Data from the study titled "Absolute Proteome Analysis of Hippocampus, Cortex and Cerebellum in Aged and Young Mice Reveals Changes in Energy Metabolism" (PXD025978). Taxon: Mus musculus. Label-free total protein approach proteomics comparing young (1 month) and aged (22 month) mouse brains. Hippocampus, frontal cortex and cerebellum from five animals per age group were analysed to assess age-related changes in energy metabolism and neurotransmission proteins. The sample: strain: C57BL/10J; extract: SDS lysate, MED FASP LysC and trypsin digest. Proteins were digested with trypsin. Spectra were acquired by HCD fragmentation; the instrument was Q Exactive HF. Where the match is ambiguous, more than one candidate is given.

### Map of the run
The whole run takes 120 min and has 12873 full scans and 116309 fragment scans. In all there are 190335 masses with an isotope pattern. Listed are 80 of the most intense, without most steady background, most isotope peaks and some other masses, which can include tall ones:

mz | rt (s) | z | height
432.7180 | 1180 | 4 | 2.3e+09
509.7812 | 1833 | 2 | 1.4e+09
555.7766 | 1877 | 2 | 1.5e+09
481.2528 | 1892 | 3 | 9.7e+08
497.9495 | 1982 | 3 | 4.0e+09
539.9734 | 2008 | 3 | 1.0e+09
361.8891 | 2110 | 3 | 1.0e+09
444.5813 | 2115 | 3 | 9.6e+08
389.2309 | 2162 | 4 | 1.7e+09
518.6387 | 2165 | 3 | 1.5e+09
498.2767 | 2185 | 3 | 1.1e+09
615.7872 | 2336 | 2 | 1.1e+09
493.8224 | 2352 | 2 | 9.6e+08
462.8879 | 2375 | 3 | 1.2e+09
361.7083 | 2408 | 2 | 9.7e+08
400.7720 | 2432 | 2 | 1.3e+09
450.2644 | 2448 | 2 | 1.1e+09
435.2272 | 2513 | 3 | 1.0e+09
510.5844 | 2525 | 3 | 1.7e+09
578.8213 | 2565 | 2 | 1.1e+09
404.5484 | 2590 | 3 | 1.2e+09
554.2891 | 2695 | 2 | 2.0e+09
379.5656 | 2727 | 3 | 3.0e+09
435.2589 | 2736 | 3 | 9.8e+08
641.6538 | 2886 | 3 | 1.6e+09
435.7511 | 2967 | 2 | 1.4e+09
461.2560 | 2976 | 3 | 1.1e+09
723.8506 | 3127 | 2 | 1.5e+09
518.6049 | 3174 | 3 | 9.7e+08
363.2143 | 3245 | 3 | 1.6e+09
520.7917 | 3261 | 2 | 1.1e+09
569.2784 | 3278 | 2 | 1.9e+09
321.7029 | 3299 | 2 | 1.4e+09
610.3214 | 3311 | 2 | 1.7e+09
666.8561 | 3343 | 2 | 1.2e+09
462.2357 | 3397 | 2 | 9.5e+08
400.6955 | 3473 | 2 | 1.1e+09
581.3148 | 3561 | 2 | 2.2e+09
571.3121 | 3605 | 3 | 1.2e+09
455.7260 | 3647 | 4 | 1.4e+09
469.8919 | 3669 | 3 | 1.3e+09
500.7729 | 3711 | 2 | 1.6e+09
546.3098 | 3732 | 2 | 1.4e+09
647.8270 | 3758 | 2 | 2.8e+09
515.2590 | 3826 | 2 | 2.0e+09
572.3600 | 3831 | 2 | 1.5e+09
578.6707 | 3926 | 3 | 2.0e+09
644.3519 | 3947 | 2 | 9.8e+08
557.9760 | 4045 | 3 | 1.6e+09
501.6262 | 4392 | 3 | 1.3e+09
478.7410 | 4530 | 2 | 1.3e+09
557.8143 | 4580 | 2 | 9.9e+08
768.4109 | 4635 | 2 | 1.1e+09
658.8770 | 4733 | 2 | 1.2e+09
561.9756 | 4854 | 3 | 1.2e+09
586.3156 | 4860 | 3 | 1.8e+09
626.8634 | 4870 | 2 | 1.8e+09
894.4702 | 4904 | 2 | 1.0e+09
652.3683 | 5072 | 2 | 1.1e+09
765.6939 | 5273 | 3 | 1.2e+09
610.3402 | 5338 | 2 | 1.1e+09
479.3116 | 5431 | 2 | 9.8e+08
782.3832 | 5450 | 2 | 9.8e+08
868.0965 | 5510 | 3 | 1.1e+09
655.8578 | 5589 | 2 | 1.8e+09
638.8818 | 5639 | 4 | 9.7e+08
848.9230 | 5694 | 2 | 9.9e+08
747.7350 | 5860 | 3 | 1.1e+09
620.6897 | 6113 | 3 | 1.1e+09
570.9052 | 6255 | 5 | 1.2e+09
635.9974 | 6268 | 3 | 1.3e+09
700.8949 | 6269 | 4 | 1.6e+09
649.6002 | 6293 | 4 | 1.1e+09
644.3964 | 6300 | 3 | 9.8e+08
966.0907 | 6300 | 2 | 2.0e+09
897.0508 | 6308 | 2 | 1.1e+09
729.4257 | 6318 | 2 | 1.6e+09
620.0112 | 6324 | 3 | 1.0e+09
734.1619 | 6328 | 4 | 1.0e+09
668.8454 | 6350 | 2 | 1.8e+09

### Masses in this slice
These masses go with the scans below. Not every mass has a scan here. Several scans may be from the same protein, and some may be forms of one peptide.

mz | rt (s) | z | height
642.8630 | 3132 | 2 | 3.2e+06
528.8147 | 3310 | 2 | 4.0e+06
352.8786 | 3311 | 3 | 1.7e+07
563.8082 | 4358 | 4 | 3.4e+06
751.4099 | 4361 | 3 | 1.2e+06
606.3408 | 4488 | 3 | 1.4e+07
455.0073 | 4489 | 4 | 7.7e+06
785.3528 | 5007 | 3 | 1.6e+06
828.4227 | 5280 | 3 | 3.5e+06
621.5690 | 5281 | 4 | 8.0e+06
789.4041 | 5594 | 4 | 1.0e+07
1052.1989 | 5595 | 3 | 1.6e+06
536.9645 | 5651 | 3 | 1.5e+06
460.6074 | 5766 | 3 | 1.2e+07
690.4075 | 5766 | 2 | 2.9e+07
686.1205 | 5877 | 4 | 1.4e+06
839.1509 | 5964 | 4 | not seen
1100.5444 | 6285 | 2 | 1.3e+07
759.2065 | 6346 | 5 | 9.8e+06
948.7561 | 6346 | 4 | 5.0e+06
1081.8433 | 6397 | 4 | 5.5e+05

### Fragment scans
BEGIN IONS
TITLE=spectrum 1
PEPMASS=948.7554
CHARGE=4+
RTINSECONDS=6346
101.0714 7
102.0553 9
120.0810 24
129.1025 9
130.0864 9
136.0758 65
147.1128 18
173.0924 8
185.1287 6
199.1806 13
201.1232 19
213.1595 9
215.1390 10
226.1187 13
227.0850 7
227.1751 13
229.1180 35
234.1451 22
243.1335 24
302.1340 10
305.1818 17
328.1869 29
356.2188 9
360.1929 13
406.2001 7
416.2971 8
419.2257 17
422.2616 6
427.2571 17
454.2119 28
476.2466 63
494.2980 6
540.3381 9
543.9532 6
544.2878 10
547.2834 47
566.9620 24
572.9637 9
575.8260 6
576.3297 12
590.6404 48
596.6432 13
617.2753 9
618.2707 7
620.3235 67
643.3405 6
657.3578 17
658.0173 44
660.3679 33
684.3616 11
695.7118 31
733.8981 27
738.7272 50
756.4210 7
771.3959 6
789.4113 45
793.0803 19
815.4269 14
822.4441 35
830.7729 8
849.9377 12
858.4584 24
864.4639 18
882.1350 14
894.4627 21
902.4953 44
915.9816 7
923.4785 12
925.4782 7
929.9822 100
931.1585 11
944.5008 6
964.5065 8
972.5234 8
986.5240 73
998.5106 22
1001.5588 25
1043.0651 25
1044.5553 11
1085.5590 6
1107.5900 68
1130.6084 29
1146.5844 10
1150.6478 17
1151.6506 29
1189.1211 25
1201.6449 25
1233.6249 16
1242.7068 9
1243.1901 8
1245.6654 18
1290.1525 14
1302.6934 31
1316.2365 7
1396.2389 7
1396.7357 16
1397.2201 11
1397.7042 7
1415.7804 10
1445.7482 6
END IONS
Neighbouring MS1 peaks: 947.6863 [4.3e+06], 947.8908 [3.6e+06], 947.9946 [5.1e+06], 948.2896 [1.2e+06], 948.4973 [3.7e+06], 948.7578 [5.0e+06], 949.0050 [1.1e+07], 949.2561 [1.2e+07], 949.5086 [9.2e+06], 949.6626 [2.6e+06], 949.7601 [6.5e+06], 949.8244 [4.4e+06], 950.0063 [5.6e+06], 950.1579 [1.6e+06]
Assignment: TRTTSHGRVGATAAVYSAAILEYLTAEVLELAGNASK
Certainty: confident
Other candidates: none
Protein: Histone H2A.V (H2az2, Q3THW5)
Peak annotations: 102.0553: Imm-E; 129.1025: y1-H2O; 130.0864: y1-NH3; 136.0758: Imm-Y; 147.1128: y1; 173.0924: internal AT; 185.1287: internal AI; 199.1806: internal IL-CO; 201.1232: internal EV-CO; 213.1595: internal VL; 215.1390: internal LT; 227.1751: internal IL; 229.1180: internal EV; 234.1451: y2; 243.1335: internal LE; 302.1340: internal TAE; 305.1818: y3; 356.2188: internal ILE; 406.2001: internal LEY; 419.2257: y4; 427.2571: internal AILE; 476.2466: y5; 543.9532: b16 3+; 544.2878: b16 3+ M+1; 547.2834: b5; 572.9637: b17 3+; 596.6432: b18 3+; 620.3235: b19 3+; 643.3405: y7-NH3; 658.0173: b20 3+; 660.3679: y7; 684.3616: b14 2+; 695.7118: b21 3+; 733.8981: b15 2+; 738.7272: b22 3+; 771.3959: y8-H2O; 789.4113: y8; 793.0803: b23 3+; 815.4269: b16 2+; 830.7729: b24 3+; 849.9377: b17-H2O 2+; 864.4639: b25 3+; 894.4627: b18 2+; 902.4953: y9; 929.9822: b19 2+; 931.1585: b27 3+; 944.5008: parent-NH3 4+; 986.5240: b20 2+; 1001.5588: y10; 1043.0651: b21 2+; 1107.5900: b22 2+; 1130.6084: y11; 1189.1211: b23 2+; 1201.6449: y12; 1245.6654: b24 2+; 1302.6934: y13; 1415.7804: y14; 1445.7482: b28 2+

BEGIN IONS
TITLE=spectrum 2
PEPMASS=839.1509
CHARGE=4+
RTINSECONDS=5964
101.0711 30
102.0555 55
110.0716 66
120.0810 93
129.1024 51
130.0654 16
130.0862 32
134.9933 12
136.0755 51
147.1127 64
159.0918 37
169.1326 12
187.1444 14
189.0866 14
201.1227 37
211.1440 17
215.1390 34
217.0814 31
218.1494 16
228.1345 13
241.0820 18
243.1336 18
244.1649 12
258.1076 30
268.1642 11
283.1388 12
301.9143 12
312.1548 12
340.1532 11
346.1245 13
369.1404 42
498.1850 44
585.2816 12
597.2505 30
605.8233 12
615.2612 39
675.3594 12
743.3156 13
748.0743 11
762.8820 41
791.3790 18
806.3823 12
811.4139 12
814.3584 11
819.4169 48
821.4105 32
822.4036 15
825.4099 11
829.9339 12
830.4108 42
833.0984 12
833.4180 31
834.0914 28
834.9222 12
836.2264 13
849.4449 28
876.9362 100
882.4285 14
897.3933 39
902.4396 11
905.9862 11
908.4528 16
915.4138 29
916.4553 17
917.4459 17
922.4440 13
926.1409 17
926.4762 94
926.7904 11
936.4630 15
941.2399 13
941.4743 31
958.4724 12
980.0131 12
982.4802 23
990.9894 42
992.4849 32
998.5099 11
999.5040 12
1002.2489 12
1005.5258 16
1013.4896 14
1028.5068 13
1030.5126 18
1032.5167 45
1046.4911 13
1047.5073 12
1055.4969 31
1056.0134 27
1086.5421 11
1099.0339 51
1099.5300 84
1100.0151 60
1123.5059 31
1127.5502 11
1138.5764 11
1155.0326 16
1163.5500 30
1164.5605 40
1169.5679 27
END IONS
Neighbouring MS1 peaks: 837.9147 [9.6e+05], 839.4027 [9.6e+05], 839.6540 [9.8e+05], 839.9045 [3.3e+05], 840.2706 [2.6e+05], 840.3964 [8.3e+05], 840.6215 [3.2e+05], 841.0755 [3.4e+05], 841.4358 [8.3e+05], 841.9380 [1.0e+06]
Assignment: EEQEVQATLESEEVDLNAGLHGNWTLENAK
Certainty: confident
Other candidates: none
Protein: ATP-dependent RNA helicase A (Dhx9, O70133)
Peak annotations: 101.0711: Imm-Q; 102.0555: a1; 110.0716: Imm-H; 129.1024: y1-H2O; 130.0862: y1-NH3; 147.1127: y1; 159.0918: Imm-W; 187.1444: internal TL-CO; 189.0866: internal ES-CO; 201.1227: y2-NH3; 215.1390: internal TL; 217.0814: internal ES; 218.1494: y2; 228.1345: internal VQ; 241.0820: b2-H2O; 243.1336: internal LE; 258.1076: internal EQ; 346.1245: internal ESE; 369.1404: b3-H2O; 498.1850: b4-H2O; 585.2816: y10 2+; 597.2505: b5-H2O; 615.2612: b5; 675.3594: y6; 743.3156: b6; 762.8820: y14 2+; 814.3584: b7; 819.4169: y15 2+; 876.9362: y16 2+; 897.3933: b8-H2O; 915.4138: b8; 926.4762: y17 2+; 958.4724: y8-NH3; 982.4802: y18-NH3 2+; 990.9894: y18 2+; 1028.5068: b9; 1032.5167: y9; 1046.4911: y19-H2O 2+; 1055.4969: y19 2+; 1099.0339: y20 2+; 1099.5300: y20 2+ M+1; 1155.0326: y21-NH3 2+; 1163.5500: y21 2+; 1169.5679: y10

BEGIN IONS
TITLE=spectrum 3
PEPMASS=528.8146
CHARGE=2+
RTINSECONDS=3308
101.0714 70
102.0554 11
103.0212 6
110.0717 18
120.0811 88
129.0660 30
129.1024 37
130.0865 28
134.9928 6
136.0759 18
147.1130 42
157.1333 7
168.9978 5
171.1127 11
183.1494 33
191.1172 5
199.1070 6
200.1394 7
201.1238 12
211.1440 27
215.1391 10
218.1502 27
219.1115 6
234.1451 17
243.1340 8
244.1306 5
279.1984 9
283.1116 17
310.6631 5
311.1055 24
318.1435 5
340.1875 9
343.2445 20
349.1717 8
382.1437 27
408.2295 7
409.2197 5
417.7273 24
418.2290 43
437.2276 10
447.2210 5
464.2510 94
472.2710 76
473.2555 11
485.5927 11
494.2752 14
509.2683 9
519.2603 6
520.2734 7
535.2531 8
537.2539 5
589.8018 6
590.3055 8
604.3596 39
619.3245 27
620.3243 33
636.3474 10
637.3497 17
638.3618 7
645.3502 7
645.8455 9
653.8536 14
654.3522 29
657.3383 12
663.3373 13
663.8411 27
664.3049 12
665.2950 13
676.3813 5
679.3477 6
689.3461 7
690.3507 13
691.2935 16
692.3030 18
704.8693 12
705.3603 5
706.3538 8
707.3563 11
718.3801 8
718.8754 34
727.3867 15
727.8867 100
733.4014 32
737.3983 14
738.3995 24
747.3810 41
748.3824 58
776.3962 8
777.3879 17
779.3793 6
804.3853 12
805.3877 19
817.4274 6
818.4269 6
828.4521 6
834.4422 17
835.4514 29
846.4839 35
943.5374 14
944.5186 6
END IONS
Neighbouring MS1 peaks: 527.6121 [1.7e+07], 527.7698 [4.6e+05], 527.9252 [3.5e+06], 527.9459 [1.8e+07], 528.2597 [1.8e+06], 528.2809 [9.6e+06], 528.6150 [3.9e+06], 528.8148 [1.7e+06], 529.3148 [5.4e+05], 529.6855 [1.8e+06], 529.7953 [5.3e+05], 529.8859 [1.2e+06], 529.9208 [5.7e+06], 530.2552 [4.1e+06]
Assignment: LPIEPRFGK
Certainty: probable
Other candidates: none
Protein: ATP-dependent RNA helicase A (Dhx9, O70133)
Peak annotations: 102.0554: Imm-E; 120.0811: Imm-F; 129.1024: y1-H2O; 130.0865: y1-NH3; 147.1130: y1; 183.1494: a2; 211.1440: b2; 340.1875: internal PIE; 472.2710: y8 2+; 604.3596: y5; 733.4014: y6; 846.4839: y7; 943.5374: y8

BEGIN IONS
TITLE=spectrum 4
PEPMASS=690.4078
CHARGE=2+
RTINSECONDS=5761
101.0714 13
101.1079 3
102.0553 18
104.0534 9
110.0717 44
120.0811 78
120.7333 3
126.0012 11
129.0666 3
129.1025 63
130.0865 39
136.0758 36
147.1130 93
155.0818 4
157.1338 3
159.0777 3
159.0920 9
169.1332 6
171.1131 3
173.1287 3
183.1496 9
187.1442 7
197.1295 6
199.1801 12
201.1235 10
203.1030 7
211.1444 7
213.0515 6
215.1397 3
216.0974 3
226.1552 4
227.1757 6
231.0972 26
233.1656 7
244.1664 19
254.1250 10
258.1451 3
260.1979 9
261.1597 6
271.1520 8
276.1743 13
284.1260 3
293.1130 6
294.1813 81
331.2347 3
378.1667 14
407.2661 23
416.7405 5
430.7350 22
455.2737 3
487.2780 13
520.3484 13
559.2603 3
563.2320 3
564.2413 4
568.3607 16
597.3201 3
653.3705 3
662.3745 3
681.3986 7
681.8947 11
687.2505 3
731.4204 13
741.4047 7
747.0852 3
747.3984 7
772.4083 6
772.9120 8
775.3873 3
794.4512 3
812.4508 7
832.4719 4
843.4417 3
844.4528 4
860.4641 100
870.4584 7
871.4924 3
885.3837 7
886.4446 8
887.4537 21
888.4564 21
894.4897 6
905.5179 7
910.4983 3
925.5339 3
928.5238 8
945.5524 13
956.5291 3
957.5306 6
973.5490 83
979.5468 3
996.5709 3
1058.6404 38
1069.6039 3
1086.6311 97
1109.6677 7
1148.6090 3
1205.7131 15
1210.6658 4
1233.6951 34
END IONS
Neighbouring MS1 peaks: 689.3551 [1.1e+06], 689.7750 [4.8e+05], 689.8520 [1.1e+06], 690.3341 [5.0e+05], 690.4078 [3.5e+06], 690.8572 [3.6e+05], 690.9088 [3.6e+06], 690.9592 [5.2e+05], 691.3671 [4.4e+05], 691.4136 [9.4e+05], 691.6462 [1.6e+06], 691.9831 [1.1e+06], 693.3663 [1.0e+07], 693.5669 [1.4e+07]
Assignment: NRIAIYELLFK
Certainty: confident
Other candidates: none
Protein: Small ribosomal subunit protein eS10 (Gm49804, A0A3B2W864)
Peak annotations: 101.1079: Imm-K; 102.0553: Imm-E; 120.0811: Imm-F; 129.1025: y1-H2O; 130.0865: y1-NH3; 136.0758: Imm-Y; 147.1130: y1; 199.1801: internal LL-CO; 227.1757: internal LL; 233.1656: internal LF-CO; 254.1250: b2-NH3; 261.1597: internal LF; 271.1520: b2; 293.1130: internal YE; 294.1813: y2; 407.2661: y3; 430.7350: b7 2+; 455.2737: b4; 487.2780: b8 2+; 520.3484: y4; 568.3607: b5; 681.3986: parent-H2O 2+; 681.8947: parent-NH3 2+; 731.4204: b6; 794.4512: y6-H2O; 812.4508: y6; 832.4719: a7; 843.4417: b7-NH3; 844.4528: b7-NH3 M+1; 860.4641: b7; 925.5339: y7; 945.5524: a8; 956.5291: b8-NH3; 973.5490: b8; 979.5468: y8-NH3; 996.5709: y8; 1058.6404: a9; 1069.6039: b9-NH3; 1086.6311: b9; 1109.6677: y9; 1205.7131: a10; 1233.6951: b10

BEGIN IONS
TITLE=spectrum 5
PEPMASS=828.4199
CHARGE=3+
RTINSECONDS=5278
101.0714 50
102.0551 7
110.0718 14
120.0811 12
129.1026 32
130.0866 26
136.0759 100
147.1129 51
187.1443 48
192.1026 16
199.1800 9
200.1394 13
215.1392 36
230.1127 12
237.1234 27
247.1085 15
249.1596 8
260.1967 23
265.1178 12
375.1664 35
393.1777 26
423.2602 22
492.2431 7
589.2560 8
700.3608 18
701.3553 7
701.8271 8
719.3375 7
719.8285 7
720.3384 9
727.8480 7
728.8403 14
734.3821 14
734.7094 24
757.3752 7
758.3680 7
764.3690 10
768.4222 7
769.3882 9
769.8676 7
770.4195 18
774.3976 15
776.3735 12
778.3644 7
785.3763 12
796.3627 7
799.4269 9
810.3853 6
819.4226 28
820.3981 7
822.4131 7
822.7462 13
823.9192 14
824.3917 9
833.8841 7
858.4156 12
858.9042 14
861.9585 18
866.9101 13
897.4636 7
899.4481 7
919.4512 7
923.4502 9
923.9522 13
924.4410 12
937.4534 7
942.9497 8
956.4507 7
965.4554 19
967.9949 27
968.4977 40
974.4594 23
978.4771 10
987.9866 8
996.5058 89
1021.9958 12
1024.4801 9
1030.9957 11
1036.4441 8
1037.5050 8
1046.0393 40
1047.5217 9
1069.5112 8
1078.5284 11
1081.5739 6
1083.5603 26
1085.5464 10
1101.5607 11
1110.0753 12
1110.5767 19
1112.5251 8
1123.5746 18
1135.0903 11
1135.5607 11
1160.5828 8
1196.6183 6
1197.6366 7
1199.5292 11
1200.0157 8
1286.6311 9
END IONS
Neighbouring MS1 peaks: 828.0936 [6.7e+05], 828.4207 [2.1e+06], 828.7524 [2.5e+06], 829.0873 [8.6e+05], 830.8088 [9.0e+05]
Assignment: YTQVGPDHNRSFIAEMTIYIK
Certainty: confident
Other candidates: none
Protein: ATP-dependent RNA helicase A (Dhx9, O70133)
Peak annotations: 101.0714: Imm-Q; 102.0551: Imm-E; 110.0718: Imm-H; 120.0811: Imm-F; 129.1026: y1-H2O; 130.0866: y1-NH3; 136.0759: Imm-Y; 147.1129: y1; 187.1443: internal TI-CO; 215.1392: internal TI; 230.1127: internal TQ; 237.1234: a2; 247.1085: b2-H2O; 260.1967: y2; 265.1178: b2; 375.1664: b3-H2O; 393.1777: b3; 423.2602: y3; 492.2431: b4; 701.8271: b12 2+; 758.3680: b13 2+; 768.4222: y6; 785.3763: b14-NH3 2+; 822.4131: parent-H2O 3+; 822.7462: parent-NH3 3+; 858.4156: b15 2+; 861.9585: y14 2+; 897.4636: y7; 919.4512: y15 2+; 965.4554: b17-H2O 2+; 967.9949: y16 2+; 968.4977: y8; 974.4594: b17 2+; 987.9866: y17-NH3 2+; 996.5058: y17 2+; 1021.9958: b18-H2O 2+; 1030.9957: b18 2+; 1046.0393: y18 2+; 1101.5607: y19-NH3 2+; 1110.0753: y19 2+; 1110.5767: y19 2+ M+1; 1112.5251: b19 2+; 1160.5828: y20 2+

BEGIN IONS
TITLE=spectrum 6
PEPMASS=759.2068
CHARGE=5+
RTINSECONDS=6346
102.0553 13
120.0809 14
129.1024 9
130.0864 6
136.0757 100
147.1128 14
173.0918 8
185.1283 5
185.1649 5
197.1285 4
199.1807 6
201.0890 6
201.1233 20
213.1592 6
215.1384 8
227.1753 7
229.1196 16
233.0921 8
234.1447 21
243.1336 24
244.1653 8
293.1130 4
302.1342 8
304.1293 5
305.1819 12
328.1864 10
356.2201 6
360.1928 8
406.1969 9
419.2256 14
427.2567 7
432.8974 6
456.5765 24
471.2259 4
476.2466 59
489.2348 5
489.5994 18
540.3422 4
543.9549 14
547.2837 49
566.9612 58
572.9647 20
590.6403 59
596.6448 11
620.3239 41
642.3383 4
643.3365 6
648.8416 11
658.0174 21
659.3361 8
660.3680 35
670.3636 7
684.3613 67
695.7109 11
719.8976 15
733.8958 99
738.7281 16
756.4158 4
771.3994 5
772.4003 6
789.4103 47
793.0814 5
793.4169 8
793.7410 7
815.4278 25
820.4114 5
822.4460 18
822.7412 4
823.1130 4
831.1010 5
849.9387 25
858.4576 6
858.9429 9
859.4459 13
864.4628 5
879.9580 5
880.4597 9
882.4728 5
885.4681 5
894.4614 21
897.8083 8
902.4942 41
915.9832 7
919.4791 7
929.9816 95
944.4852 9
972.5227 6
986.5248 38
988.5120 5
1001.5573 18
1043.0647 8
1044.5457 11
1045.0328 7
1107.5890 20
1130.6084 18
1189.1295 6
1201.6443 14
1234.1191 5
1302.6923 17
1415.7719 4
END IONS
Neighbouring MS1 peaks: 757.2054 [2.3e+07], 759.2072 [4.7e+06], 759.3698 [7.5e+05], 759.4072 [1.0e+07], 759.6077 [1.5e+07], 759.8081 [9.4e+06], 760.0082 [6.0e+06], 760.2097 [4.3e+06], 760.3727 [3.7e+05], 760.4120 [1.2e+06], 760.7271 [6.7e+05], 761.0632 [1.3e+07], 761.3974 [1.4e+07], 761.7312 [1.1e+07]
Same neutral mass as scan 1, in a different charge state and at about the same time. Recurring here: scan 1's y7, y8, y9, y10, y11, y12, y13 and y14.
Assignment: TRTTSHGRVGATAAVYSAAILEYLTAEVLELAGNASK
Certainty: confident
Other candidates: none
Protein: Histone H2A.V (H2az2, Q3THW5)
Peak annotations: 102.0553: Imm-E; 129.1024: y1-H2O; 130.0864: y1-NH3; 136.0757: Imm-Y; 147.1128: y1; 173.0918: internal AT; 185.1283: internal AI; 185.1649: internal VL-CO; 197.1285: internal LT-H2O; 199.1807: internal IL-CO; 201.0890: internal AE; 201.1233: internal EV-CO; 213.1592: internal VL; 215.1384: internal LT; 227.1753: internal IL; 229.1196: internal EV; 234.1447: y2; 243.1336: internal LE; 293.1130: internal EY; 302.1342: internal TAE; 305.1819: y3; 356.2201: internal ILE; 406.1969: internal LEY; 419.2256: y4; 427.2567: internal AILE; 432.8974: b13 3+; 456.5765: b14 3+; 476.2466: y5; 489.5994: b15 3+; 543.9549: b16 3+; 547.2837: b5; 572.9647: b17 3+; 596.6448: b18 3+; 620.3239: b19 3+; 643.3365: y7-NH3; 648.8416: b13 2+; 658.0174: b20 3+; 660.3680: y7; 684.3613: b14 2+; 695.7109: b21 3+; 733.8958: b15 2+; 738.7281: b22 3+; 771.3994: y8-H2O; 789.4103: y8; 793.0814: b23 3+; 793.4169: b23 3+ M+1; 815.4278: b16 2+; 849.9387: b17-H2O 2+; 858.9429: b17 2+; 859.4459: b17 2+ M+1; 864.4628: b25 3+; 885.4681: y9-NH3; 894.4614: b18 2+; 902.4942: y9; 929.9816: b19 2+; 986.5248: b20 2+; 1001.5573: y10; 1043.0647: b21 2+; 1107.5890: b22 2+; 1130.6084: y11; 1201.6443: y12; 1302.6923: y13; 1415.7719: y14

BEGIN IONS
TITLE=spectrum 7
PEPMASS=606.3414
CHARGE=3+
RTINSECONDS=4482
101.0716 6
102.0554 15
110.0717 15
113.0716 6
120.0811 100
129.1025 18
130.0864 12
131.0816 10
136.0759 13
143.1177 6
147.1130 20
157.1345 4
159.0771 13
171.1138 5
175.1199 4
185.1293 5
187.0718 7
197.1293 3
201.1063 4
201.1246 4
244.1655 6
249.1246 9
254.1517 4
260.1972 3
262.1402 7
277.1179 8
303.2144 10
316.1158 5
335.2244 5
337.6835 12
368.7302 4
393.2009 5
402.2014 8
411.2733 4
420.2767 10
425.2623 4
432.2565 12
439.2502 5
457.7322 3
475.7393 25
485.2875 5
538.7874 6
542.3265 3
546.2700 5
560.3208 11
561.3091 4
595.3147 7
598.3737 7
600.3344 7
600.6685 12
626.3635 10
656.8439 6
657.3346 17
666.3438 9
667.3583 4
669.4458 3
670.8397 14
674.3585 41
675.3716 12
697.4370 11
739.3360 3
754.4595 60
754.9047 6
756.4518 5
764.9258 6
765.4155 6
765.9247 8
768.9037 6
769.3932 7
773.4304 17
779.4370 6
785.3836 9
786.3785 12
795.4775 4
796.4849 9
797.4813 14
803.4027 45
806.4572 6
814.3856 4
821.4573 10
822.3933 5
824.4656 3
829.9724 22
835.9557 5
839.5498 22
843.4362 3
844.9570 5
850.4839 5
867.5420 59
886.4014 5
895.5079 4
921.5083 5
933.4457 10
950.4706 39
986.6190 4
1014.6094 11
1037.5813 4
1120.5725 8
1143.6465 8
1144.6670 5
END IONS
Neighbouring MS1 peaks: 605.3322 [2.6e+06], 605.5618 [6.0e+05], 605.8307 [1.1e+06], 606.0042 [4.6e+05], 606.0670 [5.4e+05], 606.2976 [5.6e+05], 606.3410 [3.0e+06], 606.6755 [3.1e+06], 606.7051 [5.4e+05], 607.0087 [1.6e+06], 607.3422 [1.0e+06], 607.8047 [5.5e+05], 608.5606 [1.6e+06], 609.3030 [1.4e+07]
Assignment: GTLGRLVGIFENQERK
Certainty: confident
Other candidates: none
Protein: Small ribosomal subunit protein eS10 (Gm49804, A0A3B2W864)
Peak annotations: 101.0716: Imm-Q; 102.0554: Imm-E; 120.0811: Imm-F; 129.1025: y1-H2O; 130.0864: y1-NH3; 131.0816: a2; 143.1177: internal LG-CO; 147.1130: y1; 159.0771: b2; 171.1138: internal LG; 244.1655: a3; 249.1246: internal FE-CO; 254.1517: b3-H2O; 277.1179: internal FE; 303.2144: y2; 337.6835: y5 2+; 368.7302: b8-H2O 2+; 393.2009: y6-H2O 2+; 402.2014: y6 2+; 432.2565: y3; 475.7393: y7 2+; 485.2875: b5; 560.3208: y4; 598.3737: b6; 600.3344: parent-H2O 3+; 600.6685: parent-NH3 3+; 657.3346: y5-NH3; 669.4458: a7; 674.3585: y5; 697.4370: b7; 754.4595: b8; 773.4304: y13 2+; 786.3785: y6-NH3; 803.4027: y6; 821.4573: y14-NH3 2+; 829.9724: y14 2+; 835.9557: b15 2+; 839.5498: a9; 867.5420: b9; 933.4457: y7-NH3; 950.4706: y7; 986.6190: a10; 1014.6094: b10; 1120.5725: y9; 1143.6465: b11

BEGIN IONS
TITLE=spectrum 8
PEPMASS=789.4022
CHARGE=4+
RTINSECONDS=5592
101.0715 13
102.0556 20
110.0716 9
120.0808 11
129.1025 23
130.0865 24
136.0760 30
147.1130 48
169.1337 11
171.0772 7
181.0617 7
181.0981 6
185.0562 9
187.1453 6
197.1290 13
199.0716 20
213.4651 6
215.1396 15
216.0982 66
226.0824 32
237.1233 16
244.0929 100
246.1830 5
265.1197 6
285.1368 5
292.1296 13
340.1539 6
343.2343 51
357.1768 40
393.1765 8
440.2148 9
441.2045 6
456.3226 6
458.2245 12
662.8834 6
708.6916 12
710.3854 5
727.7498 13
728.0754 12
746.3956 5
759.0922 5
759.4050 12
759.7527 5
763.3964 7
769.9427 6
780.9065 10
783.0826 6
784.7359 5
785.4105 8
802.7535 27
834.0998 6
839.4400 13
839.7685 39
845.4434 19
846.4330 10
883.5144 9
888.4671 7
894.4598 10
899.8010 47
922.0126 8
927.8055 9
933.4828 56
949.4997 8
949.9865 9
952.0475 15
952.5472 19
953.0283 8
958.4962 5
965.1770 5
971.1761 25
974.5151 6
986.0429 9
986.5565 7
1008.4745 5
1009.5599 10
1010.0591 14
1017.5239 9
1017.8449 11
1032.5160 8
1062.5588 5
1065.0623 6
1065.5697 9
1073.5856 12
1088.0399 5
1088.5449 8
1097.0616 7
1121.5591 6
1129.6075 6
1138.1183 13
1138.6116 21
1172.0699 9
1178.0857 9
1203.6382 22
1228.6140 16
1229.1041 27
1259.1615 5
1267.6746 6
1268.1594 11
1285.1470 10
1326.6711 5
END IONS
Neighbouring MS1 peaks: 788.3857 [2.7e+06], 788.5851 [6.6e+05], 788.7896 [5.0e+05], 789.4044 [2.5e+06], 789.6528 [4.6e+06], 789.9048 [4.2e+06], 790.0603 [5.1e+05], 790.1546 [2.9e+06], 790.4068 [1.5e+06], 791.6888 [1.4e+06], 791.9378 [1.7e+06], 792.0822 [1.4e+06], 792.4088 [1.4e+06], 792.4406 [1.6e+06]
Assignment: NELTYQMEQDHNLQSVLQERELLPVK
Certainty: confident
Other candidates: none
Protein: ATP-dependent RNA helicase A (Dhx9, O70133)
Peak annotations: 101.0715: Imm-Q; 102.0556: Imm-E; 110.0716: Imm-H; 129.1025: y1-H2O; 130.0865: y1-NH3; 136.0760: Imm-Y; 147.1130: y1; 169.1337: internal PV-CO; 187.1453: internal LT-CO; 197.1290: internal PV; 215.1396: internal LT; 216.0982: a2; 226.0824: b2-H2O; 237.1233: internal TY-CO; 244.0929: b2; 246.1830: y2; 265.1197: internal TY; 292.1296: internal YQ; 340.1539: b3-NH3; 343.2343: y3; 357.1768: b3; 393.1765: internal TYQ; 440.2148: b4-H2O; 441.2045: b4-NH3; 456.3226: y4; 458.2245: b4; 769.9427: y13 2+; 802.7535: y20 3+; 845.4434: y21 3+; 883.5144: y15 2+; 899.8010: y22 3+; 933.4828: y23 3+; 952.0475: y16 2+; 952.5472: y16 2+ M+1; 971.1761: y24 3+; 1009.5599: y17 2+; 1010.0591: y17 2+ M+1; 1065.0623: y18-NH3 2+; 1065.5697: y18-NH3 2+ M+1; 1073.5856: y18 2+; 1129.6075: y19-NH3 2+; 1138.1183: y19 2+; 1138.6116: y19 2+ M+1; 1203.6382: y20 2+; 1259.1615: y21-NH3 2+; 1267.6746: y21 2+

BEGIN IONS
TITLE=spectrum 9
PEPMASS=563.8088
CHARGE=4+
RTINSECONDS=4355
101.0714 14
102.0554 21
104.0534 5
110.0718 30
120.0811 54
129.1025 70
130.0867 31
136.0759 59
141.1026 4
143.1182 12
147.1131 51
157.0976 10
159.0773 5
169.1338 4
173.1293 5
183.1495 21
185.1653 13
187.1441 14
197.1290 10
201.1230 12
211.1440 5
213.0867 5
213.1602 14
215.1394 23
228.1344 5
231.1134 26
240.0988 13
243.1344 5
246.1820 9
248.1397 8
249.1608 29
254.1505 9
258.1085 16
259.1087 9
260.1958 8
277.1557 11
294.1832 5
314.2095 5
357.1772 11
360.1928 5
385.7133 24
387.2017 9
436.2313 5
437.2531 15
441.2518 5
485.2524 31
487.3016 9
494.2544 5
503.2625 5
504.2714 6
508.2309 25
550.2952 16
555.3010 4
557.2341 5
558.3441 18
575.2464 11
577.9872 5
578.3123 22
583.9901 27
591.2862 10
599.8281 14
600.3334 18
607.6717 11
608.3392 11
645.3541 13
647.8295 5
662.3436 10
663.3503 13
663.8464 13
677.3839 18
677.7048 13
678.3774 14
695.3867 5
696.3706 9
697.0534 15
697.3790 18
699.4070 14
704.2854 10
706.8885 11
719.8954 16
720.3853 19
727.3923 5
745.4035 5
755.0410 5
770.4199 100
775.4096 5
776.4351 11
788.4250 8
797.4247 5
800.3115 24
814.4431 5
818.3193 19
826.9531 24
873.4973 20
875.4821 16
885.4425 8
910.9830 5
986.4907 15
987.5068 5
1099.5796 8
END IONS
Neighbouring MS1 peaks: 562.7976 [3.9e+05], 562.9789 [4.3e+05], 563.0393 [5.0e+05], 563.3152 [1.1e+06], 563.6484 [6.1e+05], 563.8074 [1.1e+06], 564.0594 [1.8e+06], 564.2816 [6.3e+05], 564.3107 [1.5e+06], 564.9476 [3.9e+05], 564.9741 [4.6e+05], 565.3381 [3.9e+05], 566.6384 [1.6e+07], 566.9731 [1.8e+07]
Assignment: QFGVAPLTIARHTDQEELVK
Certainty: probable
Other candidates: none
Protein: Collagen alpha-3(VI) chain (Col6a3, E9PWQ3)
Peak annotations: 101.0714: a1; 102.0554: Imm-E; 110.0718: Imm-H; 120.0811: Imm-F; 129.1025: y1-H2O; 130.0867: y1-NH3; 147.1131: y1; 228.1344: internal GVA; 246.1820: y2; 248.1397: a2; 259.1087: b2-NH3; 485.2524: b5-H2O; 503.2625: b5; 583.9901: y15 3+; 600.3334: y5-NH3; 607.6717: y16 3+; 663.3503: y11 2+; 663.8464: y11 2+ M+1; 695.3867: b7-H2O; 696.3706: b7-NH3; 719.8954: y12 2+; 727.3923: y6-H2O; 745.4035: y6; 770.4199: y13 2+; 797.4247: b8-NH3; 814.4431: b8; 826.9531: y14 2+; 875.4821: y15 2+; 910.9830: y16 2+

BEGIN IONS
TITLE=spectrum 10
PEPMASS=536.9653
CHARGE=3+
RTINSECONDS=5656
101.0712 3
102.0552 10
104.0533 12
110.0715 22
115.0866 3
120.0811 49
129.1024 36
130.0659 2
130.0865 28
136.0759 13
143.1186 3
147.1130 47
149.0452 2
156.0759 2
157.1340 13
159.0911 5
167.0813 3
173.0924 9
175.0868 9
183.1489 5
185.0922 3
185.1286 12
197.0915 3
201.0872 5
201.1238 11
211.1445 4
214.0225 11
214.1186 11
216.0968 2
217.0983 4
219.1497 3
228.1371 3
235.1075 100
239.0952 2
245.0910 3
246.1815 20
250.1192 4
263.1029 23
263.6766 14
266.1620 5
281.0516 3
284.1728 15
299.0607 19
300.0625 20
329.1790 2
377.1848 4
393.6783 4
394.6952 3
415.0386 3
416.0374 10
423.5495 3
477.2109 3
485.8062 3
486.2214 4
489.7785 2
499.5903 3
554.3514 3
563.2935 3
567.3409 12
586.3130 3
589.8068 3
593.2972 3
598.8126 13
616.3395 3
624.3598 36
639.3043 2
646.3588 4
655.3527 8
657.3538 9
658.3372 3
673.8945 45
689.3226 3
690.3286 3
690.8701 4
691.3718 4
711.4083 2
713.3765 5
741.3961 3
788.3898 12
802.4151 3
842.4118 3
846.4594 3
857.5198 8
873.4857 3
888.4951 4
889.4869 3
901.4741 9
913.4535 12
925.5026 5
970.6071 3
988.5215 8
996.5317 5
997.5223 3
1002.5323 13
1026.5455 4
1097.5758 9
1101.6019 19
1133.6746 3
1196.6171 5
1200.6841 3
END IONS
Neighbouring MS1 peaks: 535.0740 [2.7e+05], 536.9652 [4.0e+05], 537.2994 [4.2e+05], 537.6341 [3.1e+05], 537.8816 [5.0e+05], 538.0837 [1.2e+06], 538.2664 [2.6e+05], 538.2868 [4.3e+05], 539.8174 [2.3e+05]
Assignment: DFVNYLVRINEVK
Certainty: confident
Other candidates: none
Protein: ATP-dependent RNA helicase A (Dhx9, O70133)
Peak annotations: 102.0552: Imm-E; 120.0811: Imm-F; 129.1024: y1-H2O; 130.0865: y1-NH3; 136.0759: Imm-Y; 147.1130: y1; 214.1186: internal VN; 235.1075: a2; 245.0910: b2-H2O; 246.1815: y2; 263.1029: b2; 377.1848: internal VNY; 485.8062: y8 2+; 567.3409: y9 2+; 624.3598: y10 2+; 673.8945: y11 2+; 857.5198: y7; 970.6071: y8; 1133.6746: y9
Apparently also in the isolation window: VQRAVCMLSNTTAIAEAWARLDHK/5 at m/z 537.68, with 284.1728: y2; 657.3538: b6; 788.3898: b7; 901.4741: b8; 925.5026: y7; 996.5317: y8; 1196.6171: y10

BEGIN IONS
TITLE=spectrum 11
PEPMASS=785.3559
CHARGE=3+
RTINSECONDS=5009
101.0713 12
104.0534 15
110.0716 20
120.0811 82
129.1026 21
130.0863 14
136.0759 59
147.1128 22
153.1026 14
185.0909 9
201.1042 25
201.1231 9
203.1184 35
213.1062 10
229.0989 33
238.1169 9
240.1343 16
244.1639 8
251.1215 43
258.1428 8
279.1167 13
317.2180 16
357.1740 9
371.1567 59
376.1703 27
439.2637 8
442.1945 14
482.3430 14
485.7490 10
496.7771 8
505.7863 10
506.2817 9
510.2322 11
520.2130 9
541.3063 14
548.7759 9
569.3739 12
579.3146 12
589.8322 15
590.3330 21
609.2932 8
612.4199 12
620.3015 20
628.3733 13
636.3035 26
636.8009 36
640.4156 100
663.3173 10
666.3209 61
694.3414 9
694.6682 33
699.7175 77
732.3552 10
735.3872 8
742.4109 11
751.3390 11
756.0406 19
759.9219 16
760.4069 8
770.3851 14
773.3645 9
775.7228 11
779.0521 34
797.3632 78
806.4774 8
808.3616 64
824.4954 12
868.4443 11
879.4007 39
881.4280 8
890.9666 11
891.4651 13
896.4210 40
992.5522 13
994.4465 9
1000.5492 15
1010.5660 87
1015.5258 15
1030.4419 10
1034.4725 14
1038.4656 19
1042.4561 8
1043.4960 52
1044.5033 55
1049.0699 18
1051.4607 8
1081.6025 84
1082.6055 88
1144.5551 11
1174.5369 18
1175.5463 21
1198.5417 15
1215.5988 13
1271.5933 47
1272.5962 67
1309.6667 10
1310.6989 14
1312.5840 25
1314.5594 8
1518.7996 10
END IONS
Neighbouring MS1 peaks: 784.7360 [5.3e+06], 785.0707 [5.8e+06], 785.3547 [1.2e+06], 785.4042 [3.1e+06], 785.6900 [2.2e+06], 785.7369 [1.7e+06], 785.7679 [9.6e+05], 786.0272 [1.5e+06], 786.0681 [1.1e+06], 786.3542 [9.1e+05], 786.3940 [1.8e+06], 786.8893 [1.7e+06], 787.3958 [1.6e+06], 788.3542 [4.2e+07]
Assignment: FMCEVRVEGFNYAGMGNSTNK
Certainty: confident
Other candidates: none
Protein: ATP-dependent RNA helicase A (Dhx9, O70133)
Peak annotations: 104.0534: Imm-M; 120.0811: Imm-F; 129.1026: y1-H2O; 130.0863: y1-NH3; 136.0759: Imm-Y; 147.1128: y1; 251.1215: a2; 279.1167: b2; 376.1703: y7 2+; 620.3015: y6; 751.3390: y7; 808.3616: y8; 879.4007: y9; 994.4465: b8; 1038.4656: y19 2+; 1042.4561: y10; 1051.4607: b9; 1198.5417: b10; 1312.5840: b11
Apparently also in the isolation window: GSLPPAALEPQTTVIHNPVDGIK/3 at m/z 785.43, with 258.1428: b3; 317.2180: y3; 742.4109: y7; 992.5522: y9

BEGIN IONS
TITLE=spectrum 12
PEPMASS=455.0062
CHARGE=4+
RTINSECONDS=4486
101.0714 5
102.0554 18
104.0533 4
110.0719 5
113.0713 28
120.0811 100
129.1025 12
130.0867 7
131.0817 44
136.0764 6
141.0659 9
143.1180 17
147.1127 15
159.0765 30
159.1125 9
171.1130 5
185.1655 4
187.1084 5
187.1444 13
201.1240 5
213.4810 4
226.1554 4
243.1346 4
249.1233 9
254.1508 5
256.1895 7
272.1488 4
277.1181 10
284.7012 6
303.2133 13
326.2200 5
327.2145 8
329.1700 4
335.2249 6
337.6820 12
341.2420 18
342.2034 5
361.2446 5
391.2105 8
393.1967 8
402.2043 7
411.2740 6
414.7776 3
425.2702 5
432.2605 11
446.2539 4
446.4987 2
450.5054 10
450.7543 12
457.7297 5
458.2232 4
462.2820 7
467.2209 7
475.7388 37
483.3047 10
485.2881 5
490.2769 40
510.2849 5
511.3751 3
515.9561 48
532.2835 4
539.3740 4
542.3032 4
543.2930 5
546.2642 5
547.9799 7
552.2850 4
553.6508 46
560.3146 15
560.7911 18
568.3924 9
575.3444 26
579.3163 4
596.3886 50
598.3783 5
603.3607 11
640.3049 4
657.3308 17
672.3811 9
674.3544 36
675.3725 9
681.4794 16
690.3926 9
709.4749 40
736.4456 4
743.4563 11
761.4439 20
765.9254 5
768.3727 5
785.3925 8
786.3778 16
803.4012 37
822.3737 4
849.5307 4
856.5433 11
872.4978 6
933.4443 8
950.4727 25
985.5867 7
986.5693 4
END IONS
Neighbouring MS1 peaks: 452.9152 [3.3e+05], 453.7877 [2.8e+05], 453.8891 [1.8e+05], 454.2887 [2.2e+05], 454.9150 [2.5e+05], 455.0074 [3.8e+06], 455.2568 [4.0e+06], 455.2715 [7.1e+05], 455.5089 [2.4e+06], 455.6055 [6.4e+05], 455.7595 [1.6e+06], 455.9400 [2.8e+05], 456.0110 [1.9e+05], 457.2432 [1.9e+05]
The same neutral mass as scan 7, at another charge and at about the same time. The peaks in common include scan 7's y3, y4, y5, y5 2+, y6, y6 2+, y7 and y7 2+.
Assignment: GTLGRLVGIFENQERK
Certainty: confident
Other candidates: none
Protein: Small ribosomal subunit protein eS10 (Gm49804, A0A3B2W864)
Peak annotations: 101.0714: Imm-Q; 102.0554: Imm-E; 120.0811: Imm-F; 129.1025: y1-H2O; 130.0867: y1-NH3; 131.0817: a2; 141.0659: b2-H2O; 143.1180: internal LG-CO; 147.1127: y1; 159.0765: b2; 171.1130: internal LG; 249.1233: internal FE-CO; 254.1508: b3-H2O; 272.1488: y4-NH3 2+; 277.1181: internal FE; 303.2133: y2; 327.2145: internal LGR; 329.1700: y5-NH3 2+; 337.6820: y5 2+; 393.1967: y6-H2O 2+; 402.2043: y6 2+; 425.2702: b9-H2O 2+; 432.2605: y3; 450.5054: parent-H2O 4+; 450.7543: parent-NH3 4+; 467.2209: y7-NH3 2+; 475.7388: y7 2+; 485.2881: b5; 515.9561: y13 3+; 532.2835: y8 2+; 542.3032: y4-H2O; 543.2930: y4-NH3; 552.2850: y9-NH3 2+; 553.6508: y14 3+; 560.3146: y4; 560.7911: y9 2+; 657.3308: y5-NH3; 674.3544: y5; 736.4456: b8-H2O; 785.3925: y6-H2O; 786.3778: y6-NH3; 803.4012: y6; 849.5307: b9-H2O; 933.4443: y7-NH3; 950.4727: y7

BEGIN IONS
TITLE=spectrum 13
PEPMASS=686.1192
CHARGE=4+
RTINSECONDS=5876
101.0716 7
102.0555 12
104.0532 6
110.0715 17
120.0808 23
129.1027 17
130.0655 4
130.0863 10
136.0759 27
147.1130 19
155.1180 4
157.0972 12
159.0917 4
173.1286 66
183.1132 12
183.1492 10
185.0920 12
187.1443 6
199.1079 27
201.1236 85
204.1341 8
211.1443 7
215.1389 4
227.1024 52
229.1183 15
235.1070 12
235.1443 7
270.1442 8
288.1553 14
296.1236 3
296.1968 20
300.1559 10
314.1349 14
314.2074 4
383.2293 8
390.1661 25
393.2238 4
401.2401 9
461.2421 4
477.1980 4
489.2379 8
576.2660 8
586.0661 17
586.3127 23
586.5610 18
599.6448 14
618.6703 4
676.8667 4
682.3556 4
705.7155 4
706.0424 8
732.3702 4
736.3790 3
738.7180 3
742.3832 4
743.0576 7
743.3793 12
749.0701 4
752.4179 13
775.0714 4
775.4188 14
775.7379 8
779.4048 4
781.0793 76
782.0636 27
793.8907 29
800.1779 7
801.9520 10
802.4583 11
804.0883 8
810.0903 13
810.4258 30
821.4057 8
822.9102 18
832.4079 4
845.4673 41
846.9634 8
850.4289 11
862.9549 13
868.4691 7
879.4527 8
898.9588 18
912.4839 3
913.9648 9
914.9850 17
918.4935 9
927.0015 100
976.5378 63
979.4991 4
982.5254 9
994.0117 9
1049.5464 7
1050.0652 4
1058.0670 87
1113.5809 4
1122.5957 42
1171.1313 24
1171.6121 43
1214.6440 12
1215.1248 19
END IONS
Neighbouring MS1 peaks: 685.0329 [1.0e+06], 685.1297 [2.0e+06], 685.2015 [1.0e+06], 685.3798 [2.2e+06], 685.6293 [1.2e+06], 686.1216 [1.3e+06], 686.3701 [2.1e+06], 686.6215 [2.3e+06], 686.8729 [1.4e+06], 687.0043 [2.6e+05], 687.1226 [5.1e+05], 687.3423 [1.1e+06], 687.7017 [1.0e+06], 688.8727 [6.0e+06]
Assignment: ISLSPEYVYSVSTFRELPRLEQK
Certainty: confident
Other candidates: none
Protein: Collagen alpha-3(VI) chain (Col6a3, E9PWQ3)
Peak annotations: 101.0716: Imm-Q; 102.0555: Imm-E; 120.0808: Imm-F; 129.1027: y1-H2O; 130.0863: y1-NH3; 136.0759: Imm-Y; 147.1130: y1; 157.0972: internal SP-CO; 173.1286: a2; 183.1132: b2-H2O; 183.1492: internal LP-CO; 185.0920: internal SP; 199.1079: internal PE-CO; 201.1236: b2; 211.1443: internal LP; 227.1024: internal PE; 270.1442: internal SLS-H2O; 288.1553: internal SLS; 296.1236: internal SPE-H2O; 296.1968: b3-H2O; 314.1349: internal SPE; 314.2074: b3; 383.2293: b4-H2O; 390.1661: internal PEY; 401.2401: b4; 477.1980: internal SPEY; 489.2379: internal PEYV; 705.7155: y17 3+; 752.4179: y12 2+; 781.0793: y19 3+; 801.9520: y13 2+; 802.4583: y13 2+ M+1; 810.0903: y20 3+; 810.4258: y20 3+ M+1; 845.4673: y14 2+; 918.4935: y15-NH3 2+; 927.0015: y15 2+; 976.5378: y16 2+; 1049.5464: y17-NH3 2+; 1058.0670: y17 2+; 1113.5809: y18-H2O 2+; 1122.5957: y18 2+

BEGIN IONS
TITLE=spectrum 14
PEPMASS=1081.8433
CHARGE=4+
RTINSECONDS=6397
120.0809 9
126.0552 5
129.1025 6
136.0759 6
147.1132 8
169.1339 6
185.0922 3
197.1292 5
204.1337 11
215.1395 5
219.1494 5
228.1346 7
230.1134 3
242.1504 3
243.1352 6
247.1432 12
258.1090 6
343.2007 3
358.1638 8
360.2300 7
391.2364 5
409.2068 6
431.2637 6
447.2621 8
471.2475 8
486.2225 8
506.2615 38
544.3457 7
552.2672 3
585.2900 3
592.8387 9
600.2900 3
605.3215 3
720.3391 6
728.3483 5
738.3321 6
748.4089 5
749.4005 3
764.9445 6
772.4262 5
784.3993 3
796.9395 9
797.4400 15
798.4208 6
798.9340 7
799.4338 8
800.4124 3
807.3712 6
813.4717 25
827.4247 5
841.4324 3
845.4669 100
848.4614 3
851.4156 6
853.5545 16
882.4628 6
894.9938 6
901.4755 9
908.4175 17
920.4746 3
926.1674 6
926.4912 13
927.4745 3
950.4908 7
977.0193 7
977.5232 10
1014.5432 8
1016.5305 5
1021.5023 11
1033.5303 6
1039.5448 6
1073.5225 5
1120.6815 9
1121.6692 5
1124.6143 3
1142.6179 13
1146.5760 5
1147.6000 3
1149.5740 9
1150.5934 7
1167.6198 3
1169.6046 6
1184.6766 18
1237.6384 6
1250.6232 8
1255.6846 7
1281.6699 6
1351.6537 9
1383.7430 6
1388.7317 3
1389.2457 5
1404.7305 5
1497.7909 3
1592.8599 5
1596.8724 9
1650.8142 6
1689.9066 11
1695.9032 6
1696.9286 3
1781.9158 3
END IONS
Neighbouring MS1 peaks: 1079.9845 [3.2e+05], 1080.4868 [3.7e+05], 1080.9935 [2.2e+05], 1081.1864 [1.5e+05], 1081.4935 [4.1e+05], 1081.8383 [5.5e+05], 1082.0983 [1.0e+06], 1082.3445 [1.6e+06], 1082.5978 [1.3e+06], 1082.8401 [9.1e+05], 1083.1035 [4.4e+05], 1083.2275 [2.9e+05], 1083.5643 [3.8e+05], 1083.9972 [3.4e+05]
Assignment: VFLSPDLELQLQNVVQELDLEIVPPPVDPSM(ox)PVILNIGK
Certainty: confident
Other candidates: none
Protein: ATP-dependent RNA helicase A (Dhx9, O70133)
Peak annotations: 120.0809: Imm-F; 129.1025: y1-H2O; 147.1132: y1; 169.1339: internal VP-CO; 185.0922: internal SP; 197.1292: internal VP; 204.1337: y2; 215.1395: internal LE-CO; 219.1494: a2; 228.1346: internal VQ; 230.1134: internal QE-CO; 242.1504: internal LQ; 243.1352: internal LE; 247.1432: b2; 258.1090: internal QE; 358.1638: internal DLE; 360.2300: b3; 391.2364: internal VPPP; 409.2068: internal PPVD; 431.2637: y4; 447.2621: b4; 471.2475: internal DLEL; 486.2225: internal QELD; 506.2615: internal PPPVD; 544.3457: y5; 592.8387: y11 2+; 748.4089: y14 2+; 764.9445: y15-CH4SO 2+; 772.4262: b7; 796.9395: y15 2+; 797.4400: y15 2+ M+1; 813.4717: y16-CH4SO 2+; 845.4669: y16 2+; 853.5545: y8; 894.9938: y17 2+; 901.4755: b8; 1014.5432: b9; 1124.6143: b10-H2O; 1142.6179: b10; 1184.6766: y11; 1255.6846: b11; 1281.6699: y12-H2O; 1383.7430: b12; 1497.7909: b13; 1592.8599: y15; 1596.8724: b14; 1689.9066: y16; 1695.9032: b15

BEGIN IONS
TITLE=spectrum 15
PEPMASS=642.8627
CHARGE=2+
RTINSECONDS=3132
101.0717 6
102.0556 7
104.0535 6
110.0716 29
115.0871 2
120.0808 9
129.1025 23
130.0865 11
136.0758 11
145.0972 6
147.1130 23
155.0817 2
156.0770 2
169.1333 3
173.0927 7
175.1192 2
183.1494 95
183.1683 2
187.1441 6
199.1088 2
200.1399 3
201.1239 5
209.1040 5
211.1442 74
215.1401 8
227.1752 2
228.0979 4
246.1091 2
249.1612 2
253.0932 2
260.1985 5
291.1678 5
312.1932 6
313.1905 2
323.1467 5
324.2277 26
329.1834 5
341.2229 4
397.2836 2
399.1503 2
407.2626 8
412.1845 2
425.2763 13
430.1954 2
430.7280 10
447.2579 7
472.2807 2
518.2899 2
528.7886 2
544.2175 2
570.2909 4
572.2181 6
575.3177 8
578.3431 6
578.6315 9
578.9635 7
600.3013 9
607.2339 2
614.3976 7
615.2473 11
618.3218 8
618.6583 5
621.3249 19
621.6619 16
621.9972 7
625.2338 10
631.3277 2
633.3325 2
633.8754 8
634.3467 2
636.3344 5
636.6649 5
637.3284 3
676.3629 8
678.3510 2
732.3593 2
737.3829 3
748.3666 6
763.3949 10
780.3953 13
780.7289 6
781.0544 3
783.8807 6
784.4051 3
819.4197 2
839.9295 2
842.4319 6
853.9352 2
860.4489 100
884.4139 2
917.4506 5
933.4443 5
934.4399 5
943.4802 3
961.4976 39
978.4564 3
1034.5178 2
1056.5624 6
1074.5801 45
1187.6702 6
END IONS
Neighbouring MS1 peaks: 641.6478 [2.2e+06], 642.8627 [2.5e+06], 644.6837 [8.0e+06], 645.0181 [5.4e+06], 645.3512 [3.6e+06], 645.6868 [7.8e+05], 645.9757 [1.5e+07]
Assignment: PILTPSTGAGVGSK
Certainty: confident
Other candidates: none
Protein: Collagen alpha-3(VI) chain (Col6a3, E9PWQ3)
Peak annotations: 129.1025: y1-H2O; 130.0865: y1-NH3; 147.1130: y1; 183.1494: a2; 187.1441: internal LT-CO; 199.1088: internal TP; 211.1442: b2; 215.1401: internal LT; 227.1752: internal IL; 228.0979: internal STG-H2O; 246.1091: internal STG; 291.1678: y3; 312.1932: internal LTP; 324.2277: b3; 397.2836: a4; 407.2626: b4-H2O; 425.2763: b4; 430.7280: y10 2+; 447.2579: y5; 518.2899: y6; 528.7886: y12-H2O 2+; 575.3177: y7; 634.3467: parent-NH3 2+; 676.3629: y8; 763.3949: y9; 842.4319: y10-H2O; 860.4489: y10; 943.4802: y11-H2O; 961.4976: y11; 1056.5624: y12-H2O; 1074.5801: y12; 1187.6702: y13

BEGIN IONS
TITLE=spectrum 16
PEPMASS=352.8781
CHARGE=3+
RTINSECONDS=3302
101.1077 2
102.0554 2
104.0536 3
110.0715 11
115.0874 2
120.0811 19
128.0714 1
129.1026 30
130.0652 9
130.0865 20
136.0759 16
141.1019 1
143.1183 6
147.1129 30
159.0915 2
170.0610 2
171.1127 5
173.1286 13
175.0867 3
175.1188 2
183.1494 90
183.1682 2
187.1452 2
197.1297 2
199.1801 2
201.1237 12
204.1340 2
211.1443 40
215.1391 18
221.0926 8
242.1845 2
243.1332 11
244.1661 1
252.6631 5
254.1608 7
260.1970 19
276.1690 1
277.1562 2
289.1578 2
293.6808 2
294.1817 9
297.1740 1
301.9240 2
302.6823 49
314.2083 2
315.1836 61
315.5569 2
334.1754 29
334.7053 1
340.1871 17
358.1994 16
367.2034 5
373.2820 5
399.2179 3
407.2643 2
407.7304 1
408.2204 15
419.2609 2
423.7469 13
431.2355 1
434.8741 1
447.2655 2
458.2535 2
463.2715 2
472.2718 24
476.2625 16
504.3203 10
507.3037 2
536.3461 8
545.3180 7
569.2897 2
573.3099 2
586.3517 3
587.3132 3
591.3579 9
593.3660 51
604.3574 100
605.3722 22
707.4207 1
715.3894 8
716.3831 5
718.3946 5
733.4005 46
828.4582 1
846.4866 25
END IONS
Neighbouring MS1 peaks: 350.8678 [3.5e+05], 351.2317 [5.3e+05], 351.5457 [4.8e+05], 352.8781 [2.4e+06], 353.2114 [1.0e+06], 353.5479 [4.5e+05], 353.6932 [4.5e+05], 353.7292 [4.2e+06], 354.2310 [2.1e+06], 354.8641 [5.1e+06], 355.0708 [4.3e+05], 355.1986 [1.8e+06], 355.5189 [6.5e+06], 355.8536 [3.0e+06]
The same neutral mass as scan 3, at another charge and at about the same time. Recurring here: that scan's b2, y1, y5, y6, y7 and y8 2+.
Assignment: LPIEPRFGK
Certainty: confident
Other candidates: none
Protein: ATP-dependent RNA helicase A (Dhx9, O70133)
Peak annotations: 101.1077: Imm-K; 102.0554: Imm-E; 120.0811: Imm-F; 129.1026: y1-H2O; 130.0865: y1-NH3; 147.1129: y1; 183.1494: a2; 204.1340: y2; 211.1443: b2; 215.1391: internal IE-CO; 243.1332: internal IE; 254.1608: internal PR; 302.6823: y5 2+; 315.1836: y8 3+; 334.1754: y3-NH3; 340.1871: internal PIE; 358.1994: y6-H2O 2+; 367.2034: y6 2+; 423.7469: y7 2+; 458.2535: internal PRFG; 463.2715: y8-H2O 2+; 472.2718: y8 2+; 507.3037: y4; 604.3574: y5; 715.3894: y6-H2O; 733.4005: y6; 846.4866: y7

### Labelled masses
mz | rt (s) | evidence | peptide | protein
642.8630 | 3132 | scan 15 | PILTPSTGAGVGSK | Col6a3
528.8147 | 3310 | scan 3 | LPIEPRFGK | Dhx9
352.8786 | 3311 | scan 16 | LPIEPRFGK | Dhx9
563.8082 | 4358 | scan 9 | QFGVAPLTIARHTDQEELVK | Col6a3
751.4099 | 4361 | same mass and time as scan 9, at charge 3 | QFGVAPLTIARHTDQEELVK | Col6a3
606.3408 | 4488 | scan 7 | GTLGRLVGIFENQERK | Small ribosomal subunit protein eS10 (A0A3B2W864)
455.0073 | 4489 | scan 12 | GTLGRLVGIFENQERK | Small ribosomal subunit protein eS10 (A0A3B2W864)
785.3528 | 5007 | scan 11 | FMCEVRVEGFNYAGMGNSTNK | Dhx9
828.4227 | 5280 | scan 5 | YTQVGPDHNRSFIAEMTIYIK | Dhx9
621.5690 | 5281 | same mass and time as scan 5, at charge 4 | YTQVGPDHNRSFIAEMTIYIK | Dhx9
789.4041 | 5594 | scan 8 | NELTYQMEQDHNLQSVLQERELLPVK | Dhx9
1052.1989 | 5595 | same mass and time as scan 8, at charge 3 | NELTYQMEQDHNLQSVLQERELLPVK | Dhx9
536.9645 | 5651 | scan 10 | DFVNYLVRINEVK | Dhx9
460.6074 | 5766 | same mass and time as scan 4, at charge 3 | NRIAIYELLFK | Small ribosomal subunit protein eS10 (A0A3B2W864)
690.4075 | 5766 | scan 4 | NRIAIYELLFK | Small ribosomal subunit protein eS10 (A0A3B2W864)
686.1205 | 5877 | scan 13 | ISLSPEYVYSVSTFRELPRLEQK | Col6a3
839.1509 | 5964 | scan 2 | EEQEVQATLESEEVDLNAGLHGNWTLENAK | Dhx9
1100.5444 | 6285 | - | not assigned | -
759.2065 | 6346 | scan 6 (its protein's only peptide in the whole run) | TRTTSHGRVGATAAVYSAAILEYLTAEVLELAGNASK | H2az2 (rests on one peptide)
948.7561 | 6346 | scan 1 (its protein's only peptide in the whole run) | TRTTSHGRVGATAAVYSAAILEYLTAEVLELAGNASK | H2az2 (rests on one peptide)
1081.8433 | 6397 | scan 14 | VFLSPDLELQLQNVVQELDLEIVPPPVDPSM(ox)PVILNIGK | Dhx9

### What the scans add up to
- Scans 2, 3, 5, 8, 10, 11, 14 and 16: 7 peptides of ATP-dependent RNA helicase A (Dhx9, O70133). These scans cover residues 34-54, 64-76, 155-184, 202-222, 278-316, 368-393 and 860-868 of its 1380 residues.
- Scans 4, 7 and 12: 2 peptides of Small ribosomal subunit protein eS10 (Gm49804, A0A3B2W864). These scans cover residues 7-17 and 194-209 of its 287 residues.
- Scans 9, 13 and 15: 3 peptides of Collagen alpha-3(VI) chain (Col6a3, E9PWQ3). These scans cover residues 1215-1228 and 1358-1400 of its 3284 residues.